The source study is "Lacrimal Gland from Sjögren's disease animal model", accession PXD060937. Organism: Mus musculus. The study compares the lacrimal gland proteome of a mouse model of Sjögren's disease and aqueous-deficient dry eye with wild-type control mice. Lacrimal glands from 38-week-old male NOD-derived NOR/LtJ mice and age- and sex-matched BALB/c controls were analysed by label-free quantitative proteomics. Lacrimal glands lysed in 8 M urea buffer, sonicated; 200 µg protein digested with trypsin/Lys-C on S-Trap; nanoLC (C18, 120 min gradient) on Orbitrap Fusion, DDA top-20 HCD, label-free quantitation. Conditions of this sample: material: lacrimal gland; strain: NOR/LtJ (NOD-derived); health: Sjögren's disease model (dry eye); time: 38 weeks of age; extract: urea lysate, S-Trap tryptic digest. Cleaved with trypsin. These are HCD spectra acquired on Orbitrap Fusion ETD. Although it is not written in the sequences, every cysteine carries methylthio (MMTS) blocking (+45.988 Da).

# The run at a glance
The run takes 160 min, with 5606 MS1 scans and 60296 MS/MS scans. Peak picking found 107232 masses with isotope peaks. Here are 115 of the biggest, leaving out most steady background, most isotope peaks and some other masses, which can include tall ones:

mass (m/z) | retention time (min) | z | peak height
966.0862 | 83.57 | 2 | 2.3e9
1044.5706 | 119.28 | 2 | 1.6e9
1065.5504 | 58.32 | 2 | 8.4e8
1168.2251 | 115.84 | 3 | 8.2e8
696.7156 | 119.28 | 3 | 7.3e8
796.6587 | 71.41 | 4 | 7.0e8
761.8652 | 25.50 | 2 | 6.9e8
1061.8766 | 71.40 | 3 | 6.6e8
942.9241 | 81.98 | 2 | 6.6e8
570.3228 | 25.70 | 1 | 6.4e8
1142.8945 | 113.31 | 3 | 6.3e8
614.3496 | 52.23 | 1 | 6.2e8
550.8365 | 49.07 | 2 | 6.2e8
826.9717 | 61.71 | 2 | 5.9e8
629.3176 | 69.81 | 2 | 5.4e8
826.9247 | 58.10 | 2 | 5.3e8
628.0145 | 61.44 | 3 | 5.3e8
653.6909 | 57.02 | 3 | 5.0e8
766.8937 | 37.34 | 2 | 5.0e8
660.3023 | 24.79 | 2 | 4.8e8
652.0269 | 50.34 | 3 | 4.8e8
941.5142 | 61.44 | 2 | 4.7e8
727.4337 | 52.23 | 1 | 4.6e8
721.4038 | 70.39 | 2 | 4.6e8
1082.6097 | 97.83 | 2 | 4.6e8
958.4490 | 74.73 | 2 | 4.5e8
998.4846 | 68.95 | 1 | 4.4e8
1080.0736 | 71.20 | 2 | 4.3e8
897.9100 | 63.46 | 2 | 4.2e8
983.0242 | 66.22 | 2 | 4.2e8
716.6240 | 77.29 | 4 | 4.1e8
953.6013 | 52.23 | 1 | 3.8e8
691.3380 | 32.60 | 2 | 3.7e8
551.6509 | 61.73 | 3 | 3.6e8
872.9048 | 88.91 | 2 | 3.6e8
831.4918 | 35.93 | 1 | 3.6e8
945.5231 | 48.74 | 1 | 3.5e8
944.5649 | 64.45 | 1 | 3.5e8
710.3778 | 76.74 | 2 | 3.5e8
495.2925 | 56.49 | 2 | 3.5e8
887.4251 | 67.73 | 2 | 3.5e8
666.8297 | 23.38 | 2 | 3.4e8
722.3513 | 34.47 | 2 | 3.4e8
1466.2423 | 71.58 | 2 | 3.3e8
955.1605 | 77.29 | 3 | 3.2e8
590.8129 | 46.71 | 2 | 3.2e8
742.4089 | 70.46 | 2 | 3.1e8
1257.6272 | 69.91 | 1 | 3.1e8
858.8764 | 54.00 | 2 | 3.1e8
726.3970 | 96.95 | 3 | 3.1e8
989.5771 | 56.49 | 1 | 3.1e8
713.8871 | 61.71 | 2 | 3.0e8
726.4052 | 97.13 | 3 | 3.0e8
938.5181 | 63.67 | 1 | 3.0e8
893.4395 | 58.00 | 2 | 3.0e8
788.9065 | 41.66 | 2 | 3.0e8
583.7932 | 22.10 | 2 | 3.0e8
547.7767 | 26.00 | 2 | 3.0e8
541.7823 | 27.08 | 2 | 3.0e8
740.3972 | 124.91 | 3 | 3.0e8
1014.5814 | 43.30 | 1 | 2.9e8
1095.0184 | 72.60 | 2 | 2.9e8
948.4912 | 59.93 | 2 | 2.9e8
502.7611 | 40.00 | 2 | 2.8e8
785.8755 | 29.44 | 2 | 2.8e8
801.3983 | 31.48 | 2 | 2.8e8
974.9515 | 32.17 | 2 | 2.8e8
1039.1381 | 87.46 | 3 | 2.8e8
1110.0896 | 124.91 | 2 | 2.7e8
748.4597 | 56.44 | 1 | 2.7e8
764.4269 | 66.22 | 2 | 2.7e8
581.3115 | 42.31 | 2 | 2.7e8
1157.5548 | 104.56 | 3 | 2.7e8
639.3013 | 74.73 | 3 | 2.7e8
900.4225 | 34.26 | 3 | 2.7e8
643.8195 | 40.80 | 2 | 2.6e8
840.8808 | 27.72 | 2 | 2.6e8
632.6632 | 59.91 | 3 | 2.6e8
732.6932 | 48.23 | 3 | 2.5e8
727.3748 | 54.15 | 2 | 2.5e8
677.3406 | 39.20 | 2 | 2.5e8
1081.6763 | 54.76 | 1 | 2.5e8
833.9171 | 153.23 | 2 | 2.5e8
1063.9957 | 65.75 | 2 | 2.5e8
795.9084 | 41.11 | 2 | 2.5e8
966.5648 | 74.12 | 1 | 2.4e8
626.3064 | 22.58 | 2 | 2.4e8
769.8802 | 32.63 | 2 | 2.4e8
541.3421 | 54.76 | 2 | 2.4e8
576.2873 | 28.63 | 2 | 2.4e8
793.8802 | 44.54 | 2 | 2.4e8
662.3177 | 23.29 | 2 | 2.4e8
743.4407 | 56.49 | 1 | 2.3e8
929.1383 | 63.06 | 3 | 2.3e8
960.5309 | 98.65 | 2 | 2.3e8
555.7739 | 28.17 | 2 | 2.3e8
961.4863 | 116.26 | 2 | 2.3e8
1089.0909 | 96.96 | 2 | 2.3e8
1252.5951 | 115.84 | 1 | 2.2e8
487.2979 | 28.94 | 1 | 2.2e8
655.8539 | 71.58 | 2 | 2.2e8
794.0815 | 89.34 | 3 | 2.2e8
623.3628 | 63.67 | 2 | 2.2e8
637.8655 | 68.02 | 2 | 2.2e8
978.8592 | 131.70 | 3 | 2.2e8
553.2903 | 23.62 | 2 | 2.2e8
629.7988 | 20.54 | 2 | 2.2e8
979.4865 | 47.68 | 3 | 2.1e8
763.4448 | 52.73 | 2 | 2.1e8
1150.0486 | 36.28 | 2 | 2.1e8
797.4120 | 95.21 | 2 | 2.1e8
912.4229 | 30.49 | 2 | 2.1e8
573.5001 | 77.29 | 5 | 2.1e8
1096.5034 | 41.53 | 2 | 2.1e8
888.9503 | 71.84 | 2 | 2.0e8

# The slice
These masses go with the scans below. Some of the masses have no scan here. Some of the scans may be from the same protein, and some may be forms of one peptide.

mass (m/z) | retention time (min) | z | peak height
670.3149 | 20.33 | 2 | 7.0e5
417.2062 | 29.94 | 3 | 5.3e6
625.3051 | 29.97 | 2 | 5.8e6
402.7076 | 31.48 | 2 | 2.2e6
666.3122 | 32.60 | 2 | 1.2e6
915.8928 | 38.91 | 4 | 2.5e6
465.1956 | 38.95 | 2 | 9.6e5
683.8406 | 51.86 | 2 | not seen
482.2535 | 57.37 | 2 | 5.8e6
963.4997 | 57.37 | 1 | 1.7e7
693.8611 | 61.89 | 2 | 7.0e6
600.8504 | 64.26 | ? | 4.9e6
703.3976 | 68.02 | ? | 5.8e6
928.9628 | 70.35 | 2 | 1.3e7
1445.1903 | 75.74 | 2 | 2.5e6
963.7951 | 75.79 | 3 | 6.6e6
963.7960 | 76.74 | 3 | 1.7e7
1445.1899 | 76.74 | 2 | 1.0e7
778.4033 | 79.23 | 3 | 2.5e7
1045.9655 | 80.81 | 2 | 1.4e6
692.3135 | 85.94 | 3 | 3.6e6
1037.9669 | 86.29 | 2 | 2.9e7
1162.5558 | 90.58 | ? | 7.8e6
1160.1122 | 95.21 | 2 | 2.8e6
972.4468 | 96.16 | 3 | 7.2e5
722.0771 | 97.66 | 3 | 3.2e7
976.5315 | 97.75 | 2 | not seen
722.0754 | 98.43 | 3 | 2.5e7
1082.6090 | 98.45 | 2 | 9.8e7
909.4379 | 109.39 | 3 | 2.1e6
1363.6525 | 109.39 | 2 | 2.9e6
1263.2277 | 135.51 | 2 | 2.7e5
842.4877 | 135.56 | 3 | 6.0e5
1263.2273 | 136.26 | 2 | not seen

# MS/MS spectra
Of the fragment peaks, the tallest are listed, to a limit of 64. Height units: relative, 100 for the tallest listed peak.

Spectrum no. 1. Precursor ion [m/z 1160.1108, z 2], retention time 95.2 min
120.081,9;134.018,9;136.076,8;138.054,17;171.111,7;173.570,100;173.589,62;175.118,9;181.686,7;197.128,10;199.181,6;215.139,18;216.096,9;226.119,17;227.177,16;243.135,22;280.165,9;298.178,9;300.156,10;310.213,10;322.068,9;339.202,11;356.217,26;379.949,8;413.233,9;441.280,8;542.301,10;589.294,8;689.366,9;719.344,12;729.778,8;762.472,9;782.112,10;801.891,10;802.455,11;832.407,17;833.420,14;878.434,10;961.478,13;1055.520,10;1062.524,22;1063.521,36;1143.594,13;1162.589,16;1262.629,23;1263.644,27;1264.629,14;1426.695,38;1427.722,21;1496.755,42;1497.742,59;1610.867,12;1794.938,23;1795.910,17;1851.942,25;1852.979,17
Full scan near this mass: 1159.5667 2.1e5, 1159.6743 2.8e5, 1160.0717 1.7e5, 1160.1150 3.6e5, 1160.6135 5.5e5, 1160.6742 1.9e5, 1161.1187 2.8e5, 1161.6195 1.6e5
Fragment annotation: 1496.755: y13; 356.217: b3; 1262.629: y11; 1062.524: y9; 243.135: b2; 215.139: a2; 961.478: y8; 1143.594: y10-H2O; 719.344: y6; 175.118: y1; 298.178: int. PSI; 280.165: int. PSI-H2O; 136.076: Y immonium
Ranked matches:
1. ELLLGPSIAYTVTELTSQNNR, 0.90
Protein: Conserved oligomeric Golgi complex subunit 3 (Cog3, Q8CI04)

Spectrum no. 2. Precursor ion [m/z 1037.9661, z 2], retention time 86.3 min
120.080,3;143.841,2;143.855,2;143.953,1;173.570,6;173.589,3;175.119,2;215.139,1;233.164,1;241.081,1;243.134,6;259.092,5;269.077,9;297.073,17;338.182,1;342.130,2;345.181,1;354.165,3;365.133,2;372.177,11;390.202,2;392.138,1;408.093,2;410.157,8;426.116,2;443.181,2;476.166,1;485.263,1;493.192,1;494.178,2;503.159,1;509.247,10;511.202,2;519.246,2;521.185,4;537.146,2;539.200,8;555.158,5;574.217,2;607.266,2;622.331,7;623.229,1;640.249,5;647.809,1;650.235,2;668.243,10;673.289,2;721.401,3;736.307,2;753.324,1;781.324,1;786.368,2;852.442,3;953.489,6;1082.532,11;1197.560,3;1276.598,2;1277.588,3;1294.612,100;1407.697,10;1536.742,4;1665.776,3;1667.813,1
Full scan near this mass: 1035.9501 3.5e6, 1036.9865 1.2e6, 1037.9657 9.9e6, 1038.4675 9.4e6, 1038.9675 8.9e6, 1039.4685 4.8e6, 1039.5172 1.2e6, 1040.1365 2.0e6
Fragment annotation: 1294.612: y11; 297.073: b2; 372.177: int. IEE; 1082.532: y9; 668.243: b5; 509.247: y4; 1407.697: y12; 269.077: a2; 410.157: b3; 539.200: b4; 622.331: y5; 953.489: y8; 243.134: int. IE; 259.092: int. EE; 640.249: a5; 1536.742: y13; 521.185: b4-H2O; 1665.776: y14; 1277.588: y11-NH3; 1197.560: y10; 852.442: y7; 354.165: int. IEE-H2O; 721.401: y6; 120.080: F immonium; 673.289: int. PDETMV; 519.246: int. FIEE; 650.235: b5-H2O; 511.202: a4; 574.217: int. PDETM; 175.119: y1; 1276.598: y11-H2O; 342.130: int. PDE; 390.202: int. FIE; 443.181: int. PDET; 647.809: y11++; 781.324: b6; 338.182: y2; 215.139: int. IE-CO; 241.081: int. EE-H2O; 485.263: int. IEEI
Ranked matches:
1. CFIEEIPDETMVIGNYR, 0.99
Protein: Transmembrane emp24 domain-containing protein 9 (Tmed9, Q99KF1) (or a close relative)

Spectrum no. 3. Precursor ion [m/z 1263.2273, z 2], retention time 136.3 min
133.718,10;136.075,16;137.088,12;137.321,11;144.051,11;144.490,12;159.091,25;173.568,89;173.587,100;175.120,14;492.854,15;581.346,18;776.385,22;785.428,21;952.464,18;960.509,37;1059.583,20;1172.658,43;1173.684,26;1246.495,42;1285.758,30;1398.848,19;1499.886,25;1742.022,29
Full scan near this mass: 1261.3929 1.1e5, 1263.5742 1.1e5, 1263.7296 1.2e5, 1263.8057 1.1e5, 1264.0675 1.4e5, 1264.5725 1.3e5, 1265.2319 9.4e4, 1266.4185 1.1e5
Fragment annotation: 1172.658: y10; 960.509: y8; 1285.758: y11; 159.091: W immonium; 1499.886: y13; 776.385: y6; 785.428: b6; 1059.583: y9; 1398.848: y12; 175.120: y1
Ranked matches:
1. VLWWSILQTLILVAIGVWQMR, 0.90
Protein: Transmembrane emp24 domain-containing protein 9 (Tmed9, Q99KF1)

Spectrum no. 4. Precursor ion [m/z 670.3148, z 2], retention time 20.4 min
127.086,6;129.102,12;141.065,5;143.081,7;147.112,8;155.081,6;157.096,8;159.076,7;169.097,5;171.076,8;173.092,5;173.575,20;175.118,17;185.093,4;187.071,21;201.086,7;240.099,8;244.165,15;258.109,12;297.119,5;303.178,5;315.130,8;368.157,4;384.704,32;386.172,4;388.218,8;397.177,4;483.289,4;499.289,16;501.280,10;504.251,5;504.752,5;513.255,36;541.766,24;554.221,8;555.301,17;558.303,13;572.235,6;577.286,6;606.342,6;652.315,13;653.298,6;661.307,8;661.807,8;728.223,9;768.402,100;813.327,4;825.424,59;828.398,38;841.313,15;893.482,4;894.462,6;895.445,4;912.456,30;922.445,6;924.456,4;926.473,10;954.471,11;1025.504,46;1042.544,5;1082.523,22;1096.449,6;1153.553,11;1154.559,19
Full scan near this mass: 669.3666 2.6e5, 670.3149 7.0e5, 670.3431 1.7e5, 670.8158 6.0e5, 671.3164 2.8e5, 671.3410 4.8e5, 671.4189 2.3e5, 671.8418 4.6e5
Fragment annotation: 825.424: y9; 541.766: y11++; 1082.523: y11; 175.118: y1; 258.109: b2; 954.471: y10; 240.099: b2-H2O; 661.807: precursor-NH3++; 315.130: int. AGEG; 661.307: precursor-H2O++; 368.157: b3-H2O; 386.172: b3
Ranked matches:
1. QEQEAGEGAAPPR, 0.30
2. QEQEGAEGAAPPR, 0.20
The peaks leave doubt about the order of one residue pair.
Protein: F-box only protein 31 (Fbxo31, Q3TQF0), if the peptide is right

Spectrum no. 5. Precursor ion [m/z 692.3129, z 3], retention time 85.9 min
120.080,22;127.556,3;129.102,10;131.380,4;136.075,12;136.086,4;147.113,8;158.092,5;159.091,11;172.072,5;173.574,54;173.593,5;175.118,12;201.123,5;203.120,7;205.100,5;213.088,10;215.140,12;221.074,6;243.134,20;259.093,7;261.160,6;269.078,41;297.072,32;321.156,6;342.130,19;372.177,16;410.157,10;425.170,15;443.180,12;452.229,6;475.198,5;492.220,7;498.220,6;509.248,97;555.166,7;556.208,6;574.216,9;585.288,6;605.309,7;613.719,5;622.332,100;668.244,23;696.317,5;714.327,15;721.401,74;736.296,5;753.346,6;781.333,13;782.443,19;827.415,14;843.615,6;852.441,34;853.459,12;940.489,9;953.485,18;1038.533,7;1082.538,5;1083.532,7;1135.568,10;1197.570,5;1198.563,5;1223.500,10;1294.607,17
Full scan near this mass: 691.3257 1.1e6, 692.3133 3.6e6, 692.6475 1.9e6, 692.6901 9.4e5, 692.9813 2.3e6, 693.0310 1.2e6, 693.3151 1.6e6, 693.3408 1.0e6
The same neutral mass as scan 2, in a different charge state and at about the same time. Shared peaks include scan 2's y4, y5, y6, y7, y8, y9, y10 and y11.
Fragment annotation: 622.332: y5; 509.248: y4; 721.401: y6; 269.078: a2; 852.441: y7; 297.072: b2; 668.244: b5; 120.080: F immonium; 243.134: int. IE; 342.130: int. PDE; 953.485: y8; 1294.607: y11; 372.177: int. IEE; 781.333: b6; 136.075: Y immonium; 175.118: y1; 443.180: int. PDET; 215.140: int. IE-CO; 410.157: b3; 213.088: int. PD; 1223.500: b10; 574.216: int. PDETM; 605.309: y5-NH3; 492.220: y4-NH3; 259.093: int. EE; 452.229: y3; 321.156: y2-NH3; 261.160: int. FI; 1198.563: y10 isotope; 1082.538: y9; 1197.570: y10; 172.072: int. GN; 158.092: y1-NH3
Ranked matches:
1. CFIEEIPDETMVIGNYR, 0.99
Protein: Transmembrane emp24 domain-containing protein 9 (Tmed9, Q99KF1) (or a close relative)

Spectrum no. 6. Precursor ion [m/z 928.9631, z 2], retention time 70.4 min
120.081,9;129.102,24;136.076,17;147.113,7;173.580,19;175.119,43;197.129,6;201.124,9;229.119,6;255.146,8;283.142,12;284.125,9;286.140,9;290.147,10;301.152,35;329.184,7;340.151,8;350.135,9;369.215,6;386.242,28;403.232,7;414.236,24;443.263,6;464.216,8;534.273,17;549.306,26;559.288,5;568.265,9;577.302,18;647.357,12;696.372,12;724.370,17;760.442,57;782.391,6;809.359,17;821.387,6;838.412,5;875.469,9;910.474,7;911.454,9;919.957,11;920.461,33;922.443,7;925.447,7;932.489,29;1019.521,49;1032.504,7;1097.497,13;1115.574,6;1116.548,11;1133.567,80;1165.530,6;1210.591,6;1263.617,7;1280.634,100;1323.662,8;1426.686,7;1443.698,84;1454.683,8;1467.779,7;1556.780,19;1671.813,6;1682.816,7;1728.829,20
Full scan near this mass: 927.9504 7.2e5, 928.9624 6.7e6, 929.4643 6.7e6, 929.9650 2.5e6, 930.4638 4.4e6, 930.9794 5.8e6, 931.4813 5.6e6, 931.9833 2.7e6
Fragment annotation: 1280.634: y11; 1443.698: y12; 1133.567: y10; 760.442: y6; 1019.521: y9; 175.119: y1; 301.152: b3; 920.461: precursor-NH3++; 932.489: y8; 386.242: a4; 549.306: a5; 414.236: b4; 1728.829: y15; 1556.780: y13; 577.302: b5; 136.076: Y immonium; 534.273: y4; 724.370: b6; 1097.497: b10; 696.372: a6; 283.142: b3-H2O; 647.357: y5; 1116.548: y10-NH3; 919.957: precursor-H2O++; 290.147: y2; 286.140: int. GDI; 201.124: int. DI-CO; 284.125: b3-NH3; 120.081: F immonium; 875.469: y7; 1323.662: b12; 1682.816: b15; 1263.617: y11-NH3; 403.232: y3; 925.447: b8; 1671.813: y14; 229.119: int. DI; 821.387: b7-NH3; 559.288: b5-H2O; 838.412: b7
Ranked matches:
1. KGDIYFNSGDLLMIDR, 0.99
Protein: Long-chain fatty acid transport protein 2 (Slc27a2, O35488)
Further peaks fit a co-eluting peptide: YADLTEDQLPSCESLK (2+), giving 147.113: y1; 350.135: b3; 809.359: y7; 922.443: y8; 1165.530: y10

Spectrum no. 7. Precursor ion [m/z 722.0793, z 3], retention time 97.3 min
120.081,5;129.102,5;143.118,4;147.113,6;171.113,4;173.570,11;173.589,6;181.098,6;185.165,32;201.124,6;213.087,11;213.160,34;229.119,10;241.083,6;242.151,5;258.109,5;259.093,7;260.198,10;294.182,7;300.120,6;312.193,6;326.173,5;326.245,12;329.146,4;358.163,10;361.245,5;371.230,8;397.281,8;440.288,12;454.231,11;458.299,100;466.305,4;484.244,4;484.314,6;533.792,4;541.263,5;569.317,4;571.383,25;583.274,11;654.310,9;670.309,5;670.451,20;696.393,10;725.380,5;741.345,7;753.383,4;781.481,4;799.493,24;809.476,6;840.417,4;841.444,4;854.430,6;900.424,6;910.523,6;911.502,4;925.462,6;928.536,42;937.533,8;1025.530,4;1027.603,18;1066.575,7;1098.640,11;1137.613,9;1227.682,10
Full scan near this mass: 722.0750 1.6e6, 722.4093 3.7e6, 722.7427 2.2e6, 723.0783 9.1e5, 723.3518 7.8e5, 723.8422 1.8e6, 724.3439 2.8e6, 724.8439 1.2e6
Fragment annotation: 458.299: y4; 928.536: y8; 213.160: b2; 185.165: a2; 571.383: y5; 799.493: y7; 670.451: y6; 1027.603: y9; 440.288: y4-H2O; 326.245: b3; 454.231: int. PDLQ; 583.274: int. PDLQE; 1098.640: y10; 213.087: int. PD; 696.393: b7; 229.119: int. DL; 1227.682: y11; 358.163: int. VEE; 260.198: y2; 1137.613: b11; 654.310: int. PDLQEA; 397.281: b4; 937.533: b9; 1066.575: b10; 294.182: int. LPT-H2O; 259.093: int. EE; 484.314: b5; 910.523: y8-H2O; 201.124: int. DL-CO; 147.113: y1; 300.120: int. SPD; 241.083: int. EE-H2O; 312.193: int. LPT; 809.476: b8; 361.245: y3; 129.102: y1-H2O; 326.173: int. PDL; 258.109: int. QE; 242.151: int. LQ; 329.146: int. QEA; 781.481: y7-H2O; 466.305: b5-H2O; 143.118: int. AV-CO; 911.502: y8-NH3; 171.113: int. AV
Ranked matches:
1. VLLASPDLQEAVEEVLPTLK, 0.90
Protein: Long-chain fatty acid transport protein 2 (Slc27a2, O35488)

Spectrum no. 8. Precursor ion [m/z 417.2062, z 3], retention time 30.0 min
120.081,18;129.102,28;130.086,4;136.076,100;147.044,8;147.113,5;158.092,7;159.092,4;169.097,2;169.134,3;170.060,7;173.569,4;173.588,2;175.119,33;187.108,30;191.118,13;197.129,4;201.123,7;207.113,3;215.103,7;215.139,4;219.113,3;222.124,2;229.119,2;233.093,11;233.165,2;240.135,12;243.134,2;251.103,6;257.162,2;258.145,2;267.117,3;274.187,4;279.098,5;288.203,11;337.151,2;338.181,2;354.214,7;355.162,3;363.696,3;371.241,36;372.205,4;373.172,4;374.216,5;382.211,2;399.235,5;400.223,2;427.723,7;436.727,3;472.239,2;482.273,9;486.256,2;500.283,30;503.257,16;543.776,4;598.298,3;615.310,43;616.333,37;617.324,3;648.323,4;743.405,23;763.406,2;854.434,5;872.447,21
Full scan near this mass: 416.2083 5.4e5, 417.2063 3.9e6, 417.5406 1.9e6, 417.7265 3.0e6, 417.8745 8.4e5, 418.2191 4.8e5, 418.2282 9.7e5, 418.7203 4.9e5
Fragment annotation: 136.076: Y immonium; 615.310: y5; 371.241: y3; 175.119: y1; 500.283: y4; 187.108: int. DV-CO; 743.405: y6; 872.447: y7; 240.135: int. EK-H2O; 482.273: y4-H2O; 158.092: y1-NH3; 215.103: int. DV; 201.123: int. VE-CO; 354.214: y3-NH3; 427.723: y7-H2O++; 251.103: a2; 279.098: b2; 854.434: y7-H2O; 543.776: y9++; 274.187: y2; 372.205: y6++; 197.129: int. PV; 373.172: int. EKD; 355.162: int. EKD-H2O; 169.134: int. PV-CO; 436.727: y7++; 363.696: y6-NH3++; 257.162: y2-NH3; 472.239: int. DVEK; 229.119: int. VE; 258.145: int. EK
Ranked matches:
1. YDVEKDEPVR, 0.99
Protein: Long-chain fatty acid transport protein 2 (Slc27a2, O35488)

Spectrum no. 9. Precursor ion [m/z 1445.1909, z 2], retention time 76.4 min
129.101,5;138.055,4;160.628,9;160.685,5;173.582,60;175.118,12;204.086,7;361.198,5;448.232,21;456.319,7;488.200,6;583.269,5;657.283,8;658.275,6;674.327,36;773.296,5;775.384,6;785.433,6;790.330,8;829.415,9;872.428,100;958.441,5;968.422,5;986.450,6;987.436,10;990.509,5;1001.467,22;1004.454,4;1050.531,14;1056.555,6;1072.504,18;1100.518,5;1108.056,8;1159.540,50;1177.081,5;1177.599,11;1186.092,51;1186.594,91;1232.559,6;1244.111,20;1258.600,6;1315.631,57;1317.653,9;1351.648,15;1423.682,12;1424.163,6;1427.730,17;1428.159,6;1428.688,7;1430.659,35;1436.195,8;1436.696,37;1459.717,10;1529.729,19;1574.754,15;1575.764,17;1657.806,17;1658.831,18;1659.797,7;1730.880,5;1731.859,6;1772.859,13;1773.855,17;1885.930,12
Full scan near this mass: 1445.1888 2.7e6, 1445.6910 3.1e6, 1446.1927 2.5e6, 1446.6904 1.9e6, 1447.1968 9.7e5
Fragment annotation: 872.428: y7; 1186.594: y22++ isotope; 1315.631: y12; 1186.092: y22++; 1159.540: y10; 1436.696: precursor-NH3++; 674.327: y5; 1430.659: y13; 1001.467: y8; 448.232: y3; 1529.729: y14; 1072.504: y9; 1575.764: b15 isotope; 1773.855: y16 isotope; 1657.806: y15; 1574.754: b15; 1050.531: y19++; 1772.859: y16; 175.118: y1; 1885.930: y17; 1177.599: y22-NH3++; 1459.717: b14; 987.436: b10-NH3; 829.415: y15++; 790.330: b8; 1436.195: precursor-H2O++; 1108.056: y20++; 657.283: b7-H2O; 658.275: b7-NH3; 986.450: b10-H2O; 1232.559: b12; 775.384: y6; 1258.600: y11; 1100.518: b11-NH3; 773.296: b8-NH3; 1177.081: y22-H2O++; 361.198: y2; 1004.454: b10
Ranked matches:
1. TSNTN(+0.98)GVDTILDKVDGVSAEPTPESWR, 0.85
2. TSN(+0.98)TNGVDTILDKVDGVSAEPTPESWR, 0.10
Positional isomers that this scan does not fully resolve.
Protein: Long-chain fatty acid transport protein 2 (Slc27a2, O35488)

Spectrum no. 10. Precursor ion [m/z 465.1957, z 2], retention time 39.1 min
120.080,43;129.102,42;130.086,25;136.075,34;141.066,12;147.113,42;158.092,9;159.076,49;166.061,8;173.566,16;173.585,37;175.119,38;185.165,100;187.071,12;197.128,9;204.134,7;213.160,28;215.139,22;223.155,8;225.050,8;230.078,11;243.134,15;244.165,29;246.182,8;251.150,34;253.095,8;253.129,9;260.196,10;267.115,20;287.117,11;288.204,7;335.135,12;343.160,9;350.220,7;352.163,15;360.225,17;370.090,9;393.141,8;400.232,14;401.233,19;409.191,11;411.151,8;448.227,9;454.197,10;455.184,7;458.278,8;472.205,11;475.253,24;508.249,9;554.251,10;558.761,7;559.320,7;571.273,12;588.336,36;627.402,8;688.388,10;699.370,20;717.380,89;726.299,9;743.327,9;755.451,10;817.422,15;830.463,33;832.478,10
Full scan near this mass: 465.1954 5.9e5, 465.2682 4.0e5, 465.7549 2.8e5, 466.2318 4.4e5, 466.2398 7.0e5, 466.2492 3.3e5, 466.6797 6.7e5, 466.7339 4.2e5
Fragment annotation: 159.076: a2; 147.113: y1; 129.102: y1-H2O; 136.075: Y immonium; 130.086: y1-NH3; 187.071: b2; 409.191: y3; 260.196: y2; 726.299: y6-NH3; 743.327: y6
Ranked matches:
1. DANGYCIK, 0.99
Protein: Long-chain fatty acid transport protein 2 (Slc27a2, O35488)

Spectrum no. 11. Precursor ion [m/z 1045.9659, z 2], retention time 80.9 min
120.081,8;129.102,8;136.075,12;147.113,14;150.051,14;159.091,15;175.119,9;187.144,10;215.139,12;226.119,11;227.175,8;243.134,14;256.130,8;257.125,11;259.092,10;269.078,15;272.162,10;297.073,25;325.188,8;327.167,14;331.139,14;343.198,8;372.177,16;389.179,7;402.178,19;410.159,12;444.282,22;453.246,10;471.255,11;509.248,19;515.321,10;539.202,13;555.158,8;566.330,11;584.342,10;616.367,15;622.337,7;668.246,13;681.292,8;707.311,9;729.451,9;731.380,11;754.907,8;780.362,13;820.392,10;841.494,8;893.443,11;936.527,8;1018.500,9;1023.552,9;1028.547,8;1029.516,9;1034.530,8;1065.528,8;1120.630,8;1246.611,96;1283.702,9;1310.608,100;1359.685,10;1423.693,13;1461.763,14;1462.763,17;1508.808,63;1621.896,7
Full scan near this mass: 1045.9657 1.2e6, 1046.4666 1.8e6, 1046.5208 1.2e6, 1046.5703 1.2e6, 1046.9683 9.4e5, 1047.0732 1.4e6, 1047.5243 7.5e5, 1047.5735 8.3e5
Relative to scan 2, the neutral mass is about 16.00 Da heavier. Shared peaks include that scan's b2, b3, b4, b5, y1, y4 and y5. Shifted by that mass: scan 2's y11 to 1310.608, y12 to 1423.693.
Fragment annotation: 1310.608: y11; 1246.611: y11-CH4SO; 297.073: b2; 509.248: y4; 372.177: int. IEE; 269.078: a2; 668.246: b5; 539.202: b4; 1423.693: y12; 410.159: b3; 136.075: Y immonium; 175.119: y1; 1034.530: y9-CH4SO; 120.081: F immonium; 622.337: y5
Ranked matches:
1. CFIEEIPDETM(+15.99)VIGNYR, 0.99
Protein: Transmembrane emp24 domain-containing protein 9 (Tmed9, Q99KF1) (or a close relative)
Further peaks fit a co-eluting peptide: TLGAQLPQYYEVLTAPISK (2+), giving 147.113: y1; 215.139: b2; 272.162: b3; 343.198: b4; 444.282: y4; 471.255: b5; 515.321: y5; 584.342: b6; 616.367: y6; 729.451: y7; 1120.630: y10; 1508.808: y13; 1621.896: y14

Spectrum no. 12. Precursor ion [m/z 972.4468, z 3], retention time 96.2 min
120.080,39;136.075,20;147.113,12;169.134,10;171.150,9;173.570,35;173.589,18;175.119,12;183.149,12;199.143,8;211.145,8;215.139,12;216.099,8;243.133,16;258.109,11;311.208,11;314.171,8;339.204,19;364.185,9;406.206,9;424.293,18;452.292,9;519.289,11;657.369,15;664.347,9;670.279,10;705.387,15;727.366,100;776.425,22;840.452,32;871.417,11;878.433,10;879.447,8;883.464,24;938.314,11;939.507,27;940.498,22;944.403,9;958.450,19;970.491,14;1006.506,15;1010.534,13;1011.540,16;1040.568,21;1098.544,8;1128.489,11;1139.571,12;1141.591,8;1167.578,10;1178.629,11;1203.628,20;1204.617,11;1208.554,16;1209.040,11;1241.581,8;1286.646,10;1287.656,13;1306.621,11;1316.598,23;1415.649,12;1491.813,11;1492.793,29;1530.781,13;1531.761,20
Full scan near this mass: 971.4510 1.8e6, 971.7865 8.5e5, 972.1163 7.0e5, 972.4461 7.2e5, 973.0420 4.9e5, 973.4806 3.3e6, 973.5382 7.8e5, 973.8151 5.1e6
Fragment annotation: 727.366: y6; 120.080: F immonium; 840.452: y7; 939.507: y8; 1040.568: y9; 1203.628: y10; 136.075: Y immonium; 958.450: y16++; 175.119: y1; 1415.649: b14; 1128.489: b11; 670.279: b7; 364.185: y6++; 1241.581: b12
Ranked matches:
1. NPTGDGQSLEELSSCFYTVIPHNFGR at M+1, 0.90
Protein: Protein mono-ADP-ribosyltransferase PARP3 (Parp3, Q3ULW8)

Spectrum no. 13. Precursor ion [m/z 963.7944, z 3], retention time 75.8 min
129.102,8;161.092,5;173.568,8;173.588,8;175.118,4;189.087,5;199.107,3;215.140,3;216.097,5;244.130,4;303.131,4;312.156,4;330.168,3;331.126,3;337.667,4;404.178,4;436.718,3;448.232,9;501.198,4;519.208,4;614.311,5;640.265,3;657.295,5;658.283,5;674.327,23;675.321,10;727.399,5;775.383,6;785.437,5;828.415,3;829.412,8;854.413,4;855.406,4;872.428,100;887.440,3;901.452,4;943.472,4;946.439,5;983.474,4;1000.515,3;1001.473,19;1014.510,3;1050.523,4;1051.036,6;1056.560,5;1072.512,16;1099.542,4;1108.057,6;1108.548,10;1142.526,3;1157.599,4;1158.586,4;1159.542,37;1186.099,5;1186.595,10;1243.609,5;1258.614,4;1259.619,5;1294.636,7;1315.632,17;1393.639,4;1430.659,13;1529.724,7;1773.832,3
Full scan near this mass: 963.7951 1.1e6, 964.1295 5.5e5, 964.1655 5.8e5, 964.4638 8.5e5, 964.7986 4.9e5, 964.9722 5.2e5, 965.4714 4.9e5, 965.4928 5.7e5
The same neutral mass as scan 9, in a different charge state. The peaks in common include scan 9's y11, y12, y13, y14, y15++, y19++, y20++ and y22++.
Fragment annotation: 872.428: y7; 1159.542: y10; 674.327: y5; 1001.473: y8; 1315.632: y12; 1072.512: y9; 1430.659: y13; 1108.548: b22++; 1186.595: y22++ isotope; 448.232: y3; 829.412: y15++; 1529.724: y14; 775.383: y6; 1108.057: y20++; 657.295: b7-H2O; 1243.609: y23++; 161.092: a2; 1259.619: y11 isotope; 189.087: b2; 1186.099: y22++; 216.097: int. NT; 1258.614: y11; 855.406: y7-NH3; 854.413: y7-H2O; 1099.542: b11-H2O; 983.474: y8-H2O; 1157.599: y21++; 404.178: b4; 501.198: b5-H2O; 175.118: y1; 303.131: b3; 519.208: b5; 312.156: int. DTI-H2O; 244.130: int. DK; 943.472: y17++; 337.667: y5++; 1050.523: y19++; 199.107: int. PT; 436.718: y7++; 330.168: int. DTI; 215.140: int. TI; 1142.526: y10-NH3; 331.126: int. NTN(+0.98)
Ranked matches:
1. TSNTN(+0.98)GVDTILDKVDGVSAEPTPESWR, 0.98
Protein: Long-chain fatty acid transport protein 2 (Slc27a2, O35488)

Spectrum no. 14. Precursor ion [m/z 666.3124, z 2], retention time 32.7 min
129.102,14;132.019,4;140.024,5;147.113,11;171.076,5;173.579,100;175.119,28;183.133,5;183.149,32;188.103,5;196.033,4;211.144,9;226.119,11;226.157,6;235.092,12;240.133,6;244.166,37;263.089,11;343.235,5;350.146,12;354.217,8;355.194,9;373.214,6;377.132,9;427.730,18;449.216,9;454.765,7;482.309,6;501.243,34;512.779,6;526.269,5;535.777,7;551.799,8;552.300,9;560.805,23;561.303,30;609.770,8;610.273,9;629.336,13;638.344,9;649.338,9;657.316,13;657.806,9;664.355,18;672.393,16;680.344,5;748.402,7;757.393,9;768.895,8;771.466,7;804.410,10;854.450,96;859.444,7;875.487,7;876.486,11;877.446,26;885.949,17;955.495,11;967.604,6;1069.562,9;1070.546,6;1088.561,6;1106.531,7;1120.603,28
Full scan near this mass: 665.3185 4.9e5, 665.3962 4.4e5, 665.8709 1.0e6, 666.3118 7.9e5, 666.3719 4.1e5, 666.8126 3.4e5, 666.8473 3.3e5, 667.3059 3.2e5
Fragment annotation: 854.450: y7; 501.243: y4; 175.119: y1; 427.730: y7++; 657.316: precursor-H2O++; 629.336: y5; 235.092: a2; 955.495: y8; 263.089: b2; 757.393: y6; 377.132: b3; 657.806: precursor-NH3++; 610.273: y10++ isotope; 609.770: y10++; 526.269: y9-H2O++
Ranked matches:
1. LCNTPQKPNDR, 0.99
Protein: Long-chain fatty acid transport protein 2 (Slc27a2, O35488)

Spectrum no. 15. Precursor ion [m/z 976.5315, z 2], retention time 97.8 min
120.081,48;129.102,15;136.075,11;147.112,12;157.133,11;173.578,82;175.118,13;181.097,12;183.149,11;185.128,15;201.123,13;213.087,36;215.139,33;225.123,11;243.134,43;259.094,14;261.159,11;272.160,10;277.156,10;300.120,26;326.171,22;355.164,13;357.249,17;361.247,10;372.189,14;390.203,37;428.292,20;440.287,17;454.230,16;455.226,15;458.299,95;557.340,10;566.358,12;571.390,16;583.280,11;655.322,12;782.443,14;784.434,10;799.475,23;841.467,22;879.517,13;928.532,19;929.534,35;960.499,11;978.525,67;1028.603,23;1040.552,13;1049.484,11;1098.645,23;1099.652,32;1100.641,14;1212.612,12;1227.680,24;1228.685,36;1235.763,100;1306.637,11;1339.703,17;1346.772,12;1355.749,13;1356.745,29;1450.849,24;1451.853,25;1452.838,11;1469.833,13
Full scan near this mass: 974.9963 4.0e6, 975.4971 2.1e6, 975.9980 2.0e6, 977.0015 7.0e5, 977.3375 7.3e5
Against scan 7, this peptide measures about 212.17 Da lighter. The peaks in common include that scan's y1, y3, y4, y5, y8, y10 and y11.
Fragment annotation: 458.299: y4; 1228.685: y11 isotope; 1227.680: y11; 1098.645: y10; 928.532: y8; 440.287: y4-H2O; 571.390: y5; 129.102: y1-H2O; 185.128: b2; 1355.749: y12; 147.112: y1; 157.133: a2; 361.247: y3; 272.160: b3
Ranked matches:
1. LASPDLQEAVEEVLPTLK, 0.99
Protein: Long-chain fatty acid transport protein 2 (Slc27a2, O35488)

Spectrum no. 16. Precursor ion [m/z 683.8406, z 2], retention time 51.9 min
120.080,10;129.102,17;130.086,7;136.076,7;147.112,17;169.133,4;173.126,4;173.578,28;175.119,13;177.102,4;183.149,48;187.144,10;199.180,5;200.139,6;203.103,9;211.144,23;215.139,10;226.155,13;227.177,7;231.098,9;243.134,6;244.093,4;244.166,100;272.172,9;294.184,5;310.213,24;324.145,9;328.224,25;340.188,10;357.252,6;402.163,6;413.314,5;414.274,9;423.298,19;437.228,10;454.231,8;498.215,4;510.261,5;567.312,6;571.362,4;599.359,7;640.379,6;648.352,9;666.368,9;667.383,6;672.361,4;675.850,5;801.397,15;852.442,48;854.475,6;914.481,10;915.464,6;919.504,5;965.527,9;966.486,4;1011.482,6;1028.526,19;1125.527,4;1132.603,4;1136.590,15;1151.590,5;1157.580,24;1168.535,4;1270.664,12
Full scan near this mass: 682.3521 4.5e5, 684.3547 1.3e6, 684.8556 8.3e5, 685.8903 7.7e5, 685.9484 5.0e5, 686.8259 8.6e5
Fragment annotation: 852.442: y7; 1136.590: y10; 175.119: y1; 120.080: F immonium; 648.352: y5; 965.527: y8; 203.103: a2; 231.098: b2; 272.172: y2; 136.076: Y immonium; 402.163: b4; 498.215: b5-NH3
Ranked matches:
1. TEGNIGFVNYPR, 0.99
Protein: Long-chain fatty acid transport protein 2 (Slc27a2, O35488)

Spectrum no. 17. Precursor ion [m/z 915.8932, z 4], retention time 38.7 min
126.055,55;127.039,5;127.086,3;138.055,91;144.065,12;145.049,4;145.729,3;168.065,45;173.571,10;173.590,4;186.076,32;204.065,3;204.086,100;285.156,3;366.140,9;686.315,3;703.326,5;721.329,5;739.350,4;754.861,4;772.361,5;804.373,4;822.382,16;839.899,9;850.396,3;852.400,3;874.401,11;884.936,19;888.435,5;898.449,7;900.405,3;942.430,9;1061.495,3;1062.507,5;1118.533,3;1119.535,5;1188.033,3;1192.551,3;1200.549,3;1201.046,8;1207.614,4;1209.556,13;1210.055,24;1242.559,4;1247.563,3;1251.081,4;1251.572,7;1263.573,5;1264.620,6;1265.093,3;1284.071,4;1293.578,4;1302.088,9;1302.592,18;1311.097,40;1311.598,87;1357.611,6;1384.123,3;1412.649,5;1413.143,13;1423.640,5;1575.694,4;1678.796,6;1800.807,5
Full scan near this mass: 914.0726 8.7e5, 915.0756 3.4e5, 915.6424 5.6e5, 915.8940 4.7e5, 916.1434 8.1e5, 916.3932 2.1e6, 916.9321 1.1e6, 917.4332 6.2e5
Fragment annotation: none
Ranked matches: no confident match

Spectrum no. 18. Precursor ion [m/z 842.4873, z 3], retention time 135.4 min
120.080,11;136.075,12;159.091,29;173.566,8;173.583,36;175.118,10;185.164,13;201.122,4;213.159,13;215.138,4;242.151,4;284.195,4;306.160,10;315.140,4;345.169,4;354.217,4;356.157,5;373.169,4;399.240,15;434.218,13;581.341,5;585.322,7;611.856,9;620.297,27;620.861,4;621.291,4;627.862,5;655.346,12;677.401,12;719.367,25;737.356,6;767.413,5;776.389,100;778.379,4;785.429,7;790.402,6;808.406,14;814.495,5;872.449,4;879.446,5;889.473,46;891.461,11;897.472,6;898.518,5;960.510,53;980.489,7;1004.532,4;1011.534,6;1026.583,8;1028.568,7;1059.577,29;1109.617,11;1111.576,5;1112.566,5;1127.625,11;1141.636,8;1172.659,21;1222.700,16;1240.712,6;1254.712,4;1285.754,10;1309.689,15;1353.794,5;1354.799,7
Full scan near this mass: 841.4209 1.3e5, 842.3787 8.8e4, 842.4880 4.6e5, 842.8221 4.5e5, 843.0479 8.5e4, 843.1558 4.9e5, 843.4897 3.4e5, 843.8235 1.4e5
The same neutral mass as scan 3, at another charge. The peaks in common include scan 3's b6, y1, y6, y8, y9, y10 and y11.
Fragment annotation: 776.389: y6; 960.510: y8; 889.473: y7; 159.091: W immonium; 1059.577: y9; 620.297: y4; 719.367: y5; 1172.659: y10; 1222.700: b10-H2O; 399.240: b3; 185.164: a2; 434.218: y3; 213.159: b2; 1127.625: b9; 1109.617: b9-H2O; 306.160: y2; 175.118: y1; 1285.754: y11; 1026.583: b8; 585.322: b4; 785.429: b6; 1354.799: b11 isotope; 1240.712: b10; 898.518: b7; 1353.794: b11; 201.122: int. SI; 345.169: int. WW-CO; 242.151: int. LQ; 215.138: int. TL; 872.449: y7-NH3; 373.169: int. WW; 284.195: int. LVA
Ranked matches:
1. VLWWSILQTLILVAIGVWQMR, 0.99
Protein: Transmembrane emp24 domain-containing protein 9 (Tmed9, Q99KF1)

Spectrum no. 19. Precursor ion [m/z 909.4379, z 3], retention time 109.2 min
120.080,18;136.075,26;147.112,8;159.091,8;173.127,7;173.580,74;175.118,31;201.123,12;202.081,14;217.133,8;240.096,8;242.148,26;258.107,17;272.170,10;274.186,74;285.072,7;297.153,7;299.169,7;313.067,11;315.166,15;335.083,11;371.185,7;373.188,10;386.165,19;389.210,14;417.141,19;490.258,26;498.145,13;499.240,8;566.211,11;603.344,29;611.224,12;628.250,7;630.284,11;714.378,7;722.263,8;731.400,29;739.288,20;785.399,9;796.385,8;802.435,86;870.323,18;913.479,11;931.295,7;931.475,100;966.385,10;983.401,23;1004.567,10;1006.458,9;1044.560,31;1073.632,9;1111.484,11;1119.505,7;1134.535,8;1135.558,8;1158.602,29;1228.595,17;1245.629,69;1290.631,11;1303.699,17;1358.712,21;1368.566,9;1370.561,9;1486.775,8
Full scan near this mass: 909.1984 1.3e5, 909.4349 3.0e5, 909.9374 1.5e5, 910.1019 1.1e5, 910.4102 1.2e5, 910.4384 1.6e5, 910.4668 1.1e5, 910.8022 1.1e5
Fragment annotation: 931.475: y8; 802.435: y7; 274.186: y2; 1245.629: y11; 175.118: y1; 1044.560: y9; 731.400: y6; 603.344: y5; 1158.602: y10; 136.075: Y immonium; 490.258: y4; 242.148: int. QL; 983.401: b8; 1358.712: y12; 739.288: b6; 386.165: int. QEQ; 870.323: b7; 258.107: int. QE; 1228.595: y11-NH3; 315.166: int. ISN; 389.210: y3; 202.081: int. SN; 498.145: b4; 611.224: b5; 201.123: int. IS; 913.479: y8-H2O; 335.083: int. CGQ; 313.067: b2; 966.385: b8-NH3; 373.188: int. LQM; 1368.566: b11; 785.399: y7-NH3; 1486.775: y13; 722.263: b6-NH3; 240.096: int. QE-H2O; 299.169: int. GQL; 297.153: int. ISN-H2O; 173.127: int. IS-CO; 285.072: a2; 714.378: y6-NH3
Ranked matches:
1. YCGQLQMIQEQISNLEAQITDVR, 0.99
Protein: Keratin, type I cytoskeletal 9 (KRT9, P35527, Homo sapiens) (or a close relative), a common contaminant

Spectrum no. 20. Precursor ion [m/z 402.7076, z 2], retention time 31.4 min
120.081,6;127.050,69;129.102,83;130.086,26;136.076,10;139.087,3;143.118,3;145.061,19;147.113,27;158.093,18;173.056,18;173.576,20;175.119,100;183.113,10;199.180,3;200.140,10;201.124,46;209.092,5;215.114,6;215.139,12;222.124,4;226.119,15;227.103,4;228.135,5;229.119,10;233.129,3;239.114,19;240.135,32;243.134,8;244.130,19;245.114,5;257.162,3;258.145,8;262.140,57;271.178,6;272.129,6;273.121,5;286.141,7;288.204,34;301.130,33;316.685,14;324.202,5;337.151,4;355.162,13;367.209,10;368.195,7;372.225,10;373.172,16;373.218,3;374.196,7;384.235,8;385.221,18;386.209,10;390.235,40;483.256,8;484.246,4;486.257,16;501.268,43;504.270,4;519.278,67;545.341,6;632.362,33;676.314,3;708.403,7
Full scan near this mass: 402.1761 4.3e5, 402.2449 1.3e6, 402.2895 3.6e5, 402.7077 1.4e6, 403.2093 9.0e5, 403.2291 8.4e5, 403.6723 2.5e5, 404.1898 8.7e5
Fragment annotation: 129.102: y1-H2O; 519.278: y5; 501.268: y5-H2O; 390.235: y4; 632.362: y6; 147.113: y1; 130.086: y1-NH3; 145.061: a2; 244.130: int. VSG; 173.056: b2; 373.172: int. EVSG; 226.119: int. VSG-H2O; 316.685: y6++; 372.225: y4-H2O; 258.145: a3; 286.141: b3
Ranked matches:
1. DGLEVSGK, 0.45
2. DGELVSGK, 0.05
The peaks leave doubt about the order of one residue pair.

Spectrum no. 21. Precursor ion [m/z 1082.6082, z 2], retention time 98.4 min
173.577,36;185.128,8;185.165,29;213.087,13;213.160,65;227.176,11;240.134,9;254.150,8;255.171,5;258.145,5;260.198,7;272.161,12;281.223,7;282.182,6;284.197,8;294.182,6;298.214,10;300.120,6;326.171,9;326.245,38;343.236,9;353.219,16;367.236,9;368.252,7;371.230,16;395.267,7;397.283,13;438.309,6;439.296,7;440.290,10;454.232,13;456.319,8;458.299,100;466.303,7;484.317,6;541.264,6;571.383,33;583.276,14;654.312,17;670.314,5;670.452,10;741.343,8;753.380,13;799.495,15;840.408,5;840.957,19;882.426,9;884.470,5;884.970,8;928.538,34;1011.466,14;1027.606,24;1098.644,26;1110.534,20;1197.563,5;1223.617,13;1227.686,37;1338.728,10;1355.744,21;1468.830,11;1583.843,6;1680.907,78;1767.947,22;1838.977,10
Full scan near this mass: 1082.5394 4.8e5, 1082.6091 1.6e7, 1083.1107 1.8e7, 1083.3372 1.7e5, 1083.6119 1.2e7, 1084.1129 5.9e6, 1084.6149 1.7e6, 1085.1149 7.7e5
The same neutral mass as scan 7, at another charge. Recurring here: scan 7's y4, y5, y6, y7, y8, y9, y10 and y11.
Fragment annotation: 458.299: y4; 1680.907: y15; 213.160: b2; 326.245: b3; 1227.686: y11; 928.538: y8; 571.383: y5; 185.165: a2; 1098.644: y10; 1027.606: y9; 1767.947: y16; 1355.744: y12; 840.957: y15++; 654.312: int. PDLQEA; 799.495: y7; 583.276: int. PDLQE; 213.087: int. PD; 397.283: b4; 454.232: int. PDLQ; 272.161: int. LAS; 227.176: int. LL; 1468.830: y13; 670.452: y6; 298.214: int. LLA; 1838.977: y17; 440.290: y4-H2O; 1338.728: y12-NH3; 326.171: int. PDL; 343.236: y3-H2O; 185.128: int. LA; 456.319: a5; 884.970: y16++ isotope; 254.150: int. LAS-H2O; 260.198: y2; 466.303: b5-H2O; 300.120: int. SPD; 484.317: b5; 884.470: y16++
Ranked matches:
1. VLLASPDLQEAVEEVLPTLK, 0.99
Protein: Long-chain fatty acid transport protein 2 (Slc27a2, O35488)

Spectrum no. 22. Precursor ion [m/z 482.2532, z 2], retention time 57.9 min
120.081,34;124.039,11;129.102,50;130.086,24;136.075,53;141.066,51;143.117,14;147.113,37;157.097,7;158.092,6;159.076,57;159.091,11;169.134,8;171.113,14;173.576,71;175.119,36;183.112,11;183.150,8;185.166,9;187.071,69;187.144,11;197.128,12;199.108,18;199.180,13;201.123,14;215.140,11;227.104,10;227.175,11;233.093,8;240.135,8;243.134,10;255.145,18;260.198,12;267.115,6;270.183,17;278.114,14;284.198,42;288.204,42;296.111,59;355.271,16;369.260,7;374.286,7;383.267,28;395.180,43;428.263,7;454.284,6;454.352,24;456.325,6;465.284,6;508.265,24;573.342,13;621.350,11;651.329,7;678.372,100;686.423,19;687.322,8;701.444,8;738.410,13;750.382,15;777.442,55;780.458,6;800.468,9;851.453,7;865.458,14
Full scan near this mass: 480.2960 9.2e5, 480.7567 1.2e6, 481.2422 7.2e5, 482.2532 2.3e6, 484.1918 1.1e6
Fragment annotation: 678.372: y6; 187.071: b2; 296.111: y2; 159.076: a2; 777.442: y7; 129.102: y1-H2O; 395.180: y3; 284.198: int. GLL; 147.113: y1; 383.267: int. VGLL; 130.086: y1-NH3; 508.265: y4; 270.183: int. VGL; 621.350: y5
Ranked matches:
1. GEVGLLVCK, 0.99
Protein: Long-chain fatty acid transport protein 2 (Slc27a2, O35488)

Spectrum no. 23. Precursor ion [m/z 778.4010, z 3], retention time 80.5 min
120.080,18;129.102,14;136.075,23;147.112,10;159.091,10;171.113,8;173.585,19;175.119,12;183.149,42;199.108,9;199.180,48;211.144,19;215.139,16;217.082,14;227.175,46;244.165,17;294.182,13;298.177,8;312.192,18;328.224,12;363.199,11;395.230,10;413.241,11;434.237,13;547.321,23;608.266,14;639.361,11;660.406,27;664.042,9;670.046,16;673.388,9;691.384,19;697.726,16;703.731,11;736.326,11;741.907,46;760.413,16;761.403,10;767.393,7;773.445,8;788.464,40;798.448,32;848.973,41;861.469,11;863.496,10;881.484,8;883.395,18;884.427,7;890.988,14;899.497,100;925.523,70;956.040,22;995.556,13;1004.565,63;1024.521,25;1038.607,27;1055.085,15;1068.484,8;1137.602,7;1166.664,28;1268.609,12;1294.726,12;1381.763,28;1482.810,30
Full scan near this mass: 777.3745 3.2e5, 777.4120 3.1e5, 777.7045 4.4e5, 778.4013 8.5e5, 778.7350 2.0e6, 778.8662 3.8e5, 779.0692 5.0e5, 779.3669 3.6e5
Fragment annotation: 1024.521: y10; 136.075: Y immonium; 120.080: F immonium; 244.165: y2; 760.413: y8; 217.082: b2; 129.102: y1-H2O; 861.469: y9; 147.112: y1; 673.388: y7; 1137.602: y11
Ranked matches:
1. SEVTFTTPAVYIYTSGTTGLPK, 0.90
Protein: Long-chain fatty acid transport protein 2 (Slc27a2, O35488)
Further peaks fit a co-eluting peptide: LLTPITTLTSQQIHQILASTR (3+), giving 175.119: y1; 227.175: b2; 328.224: b3; 363.199: y3; 434.237: y4; 547.321: y5; 660.406: y6; 788.464: y7; 925.523: y8; 1038.607: y9; 1166.664: y10; 1294.726: y11; 1482.810: y13

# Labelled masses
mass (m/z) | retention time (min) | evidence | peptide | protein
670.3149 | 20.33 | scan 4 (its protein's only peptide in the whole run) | QEQEAGEGAAPPR (only a guess) | Fbxo31, if the peptide is right (rests on one peptide)
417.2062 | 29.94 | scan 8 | YDVEKDEPVR | Slc27a2
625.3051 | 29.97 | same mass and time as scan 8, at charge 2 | YDVEKDEPVR | Slc27a2
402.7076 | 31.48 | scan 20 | DGLEVSGK (only a guess) | -
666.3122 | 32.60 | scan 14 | LCNTPQKPNDR | Slc27a2
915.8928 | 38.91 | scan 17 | unlabelled | -
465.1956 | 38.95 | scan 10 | DANGYCIK | Slc27a2
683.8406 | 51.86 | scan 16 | TEGNIGFVNYPR | Slc27a2
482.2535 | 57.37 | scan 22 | GEVGLLVCK | Slc27a2
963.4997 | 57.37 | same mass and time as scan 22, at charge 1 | GEVGLLVCK | Slc27a2
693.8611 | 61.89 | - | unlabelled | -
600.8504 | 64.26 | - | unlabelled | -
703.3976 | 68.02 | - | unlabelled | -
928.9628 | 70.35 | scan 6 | KGDIYFNSGDLLMIDR | Slc27a2
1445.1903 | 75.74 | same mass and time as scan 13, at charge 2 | TSNTN(+0.98)GVDTILDKVDGVSAEPTPESWR | Slc27a2
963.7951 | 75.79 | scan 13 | TSNTN(+0.98)GVDTILDKVDGVSAEPTPESWR | Slc27a2
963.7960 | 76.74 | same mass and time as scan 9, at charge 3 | TSNTN(+0.98)GVDTILDKVDGVSAEPTPESWR (site uncertain) | Slc27a2
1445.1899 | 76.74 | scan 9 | TSNTN(+0.98)GVDTILDKVDGVSAEPTPESWR (site uncertain) | Slc27a2
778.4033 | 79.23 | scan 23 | SEVTFTTPAVYIYTSGTTGLPK | Slc27a2
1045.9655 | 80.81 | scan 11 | CFIEEIPDETM(+15.99)VIGNYR | Tmed9 (or a close relative)
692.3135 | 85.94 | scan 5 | CFIEEIPDETMVIGNYR | Tmed9 (or a close relative)
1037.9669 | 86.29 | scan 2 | CFIEEIPDETMVIGNYR | Tmed9 (or a close relative)
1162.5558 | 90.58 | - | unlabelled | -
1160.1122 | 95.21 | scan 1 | ELLLGPSIAYTVTELTSQNNR | Cog3
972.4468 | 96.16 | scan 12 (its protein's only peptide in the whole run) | NPTGDGQSLEELSSCFYTVIPHNFGR at M+1 | Parp3 (rests on one peptide)
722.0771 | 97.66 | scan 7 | VLLASPDLQEAVEEVLPTLK | Slc27a2
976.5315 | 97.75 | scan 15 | LASPDLQEAVEEVLPTLK | Slc27a2
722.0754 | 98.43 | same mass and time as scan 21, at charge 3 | VLLASPDLQEAVEEVLPTLK | Slc27a2
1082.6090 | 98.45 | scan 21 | VLLASPDLQEAVEEVLPTLK | Slc27a2
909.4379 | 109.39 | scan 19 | YCGQLQMIQEQISNLEAQITDVR | KRT9 of Homo sapiens (or a close relative), a contaminant
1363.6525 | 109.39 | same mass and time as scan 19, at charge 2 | YCGQLQMIQEQISNLEAQITDVR | KRT9 of Homo sapiens (or a close relative), a contaminant
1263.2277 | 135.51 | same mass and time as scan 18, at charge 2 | VLWWSILQTLILVAIGVWQMR | Tmed9
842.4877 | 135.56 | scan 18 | VLWWSILQTLILVAIGVWQMR | Tmed9
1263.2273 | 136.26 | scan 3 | VLWWSILQTLILVAIGVWQMR | Tmed9

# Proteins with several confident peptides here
- Scans 2, 3, 5, 11 and 18: 2 peptides of Transmembrane emp24 domain-containing protein 9 (Tmed9, Q99KF1). These scans cover residues 49-65 and 203-223 of its 235 residues. 1 of the peptides could also come from a close relative.
- Scans 6, 7, 8, 9, 10, 13, 14, 15, 16, 21, 22 and 23: 10 peptides of Long-chain fatty acid transport protein 2 (Slc27a2, O35488). These scans cover residues 154-173, 185-233, 319-329, 365-376, 399-416, 420-428 and 456-471 of its 620 residues.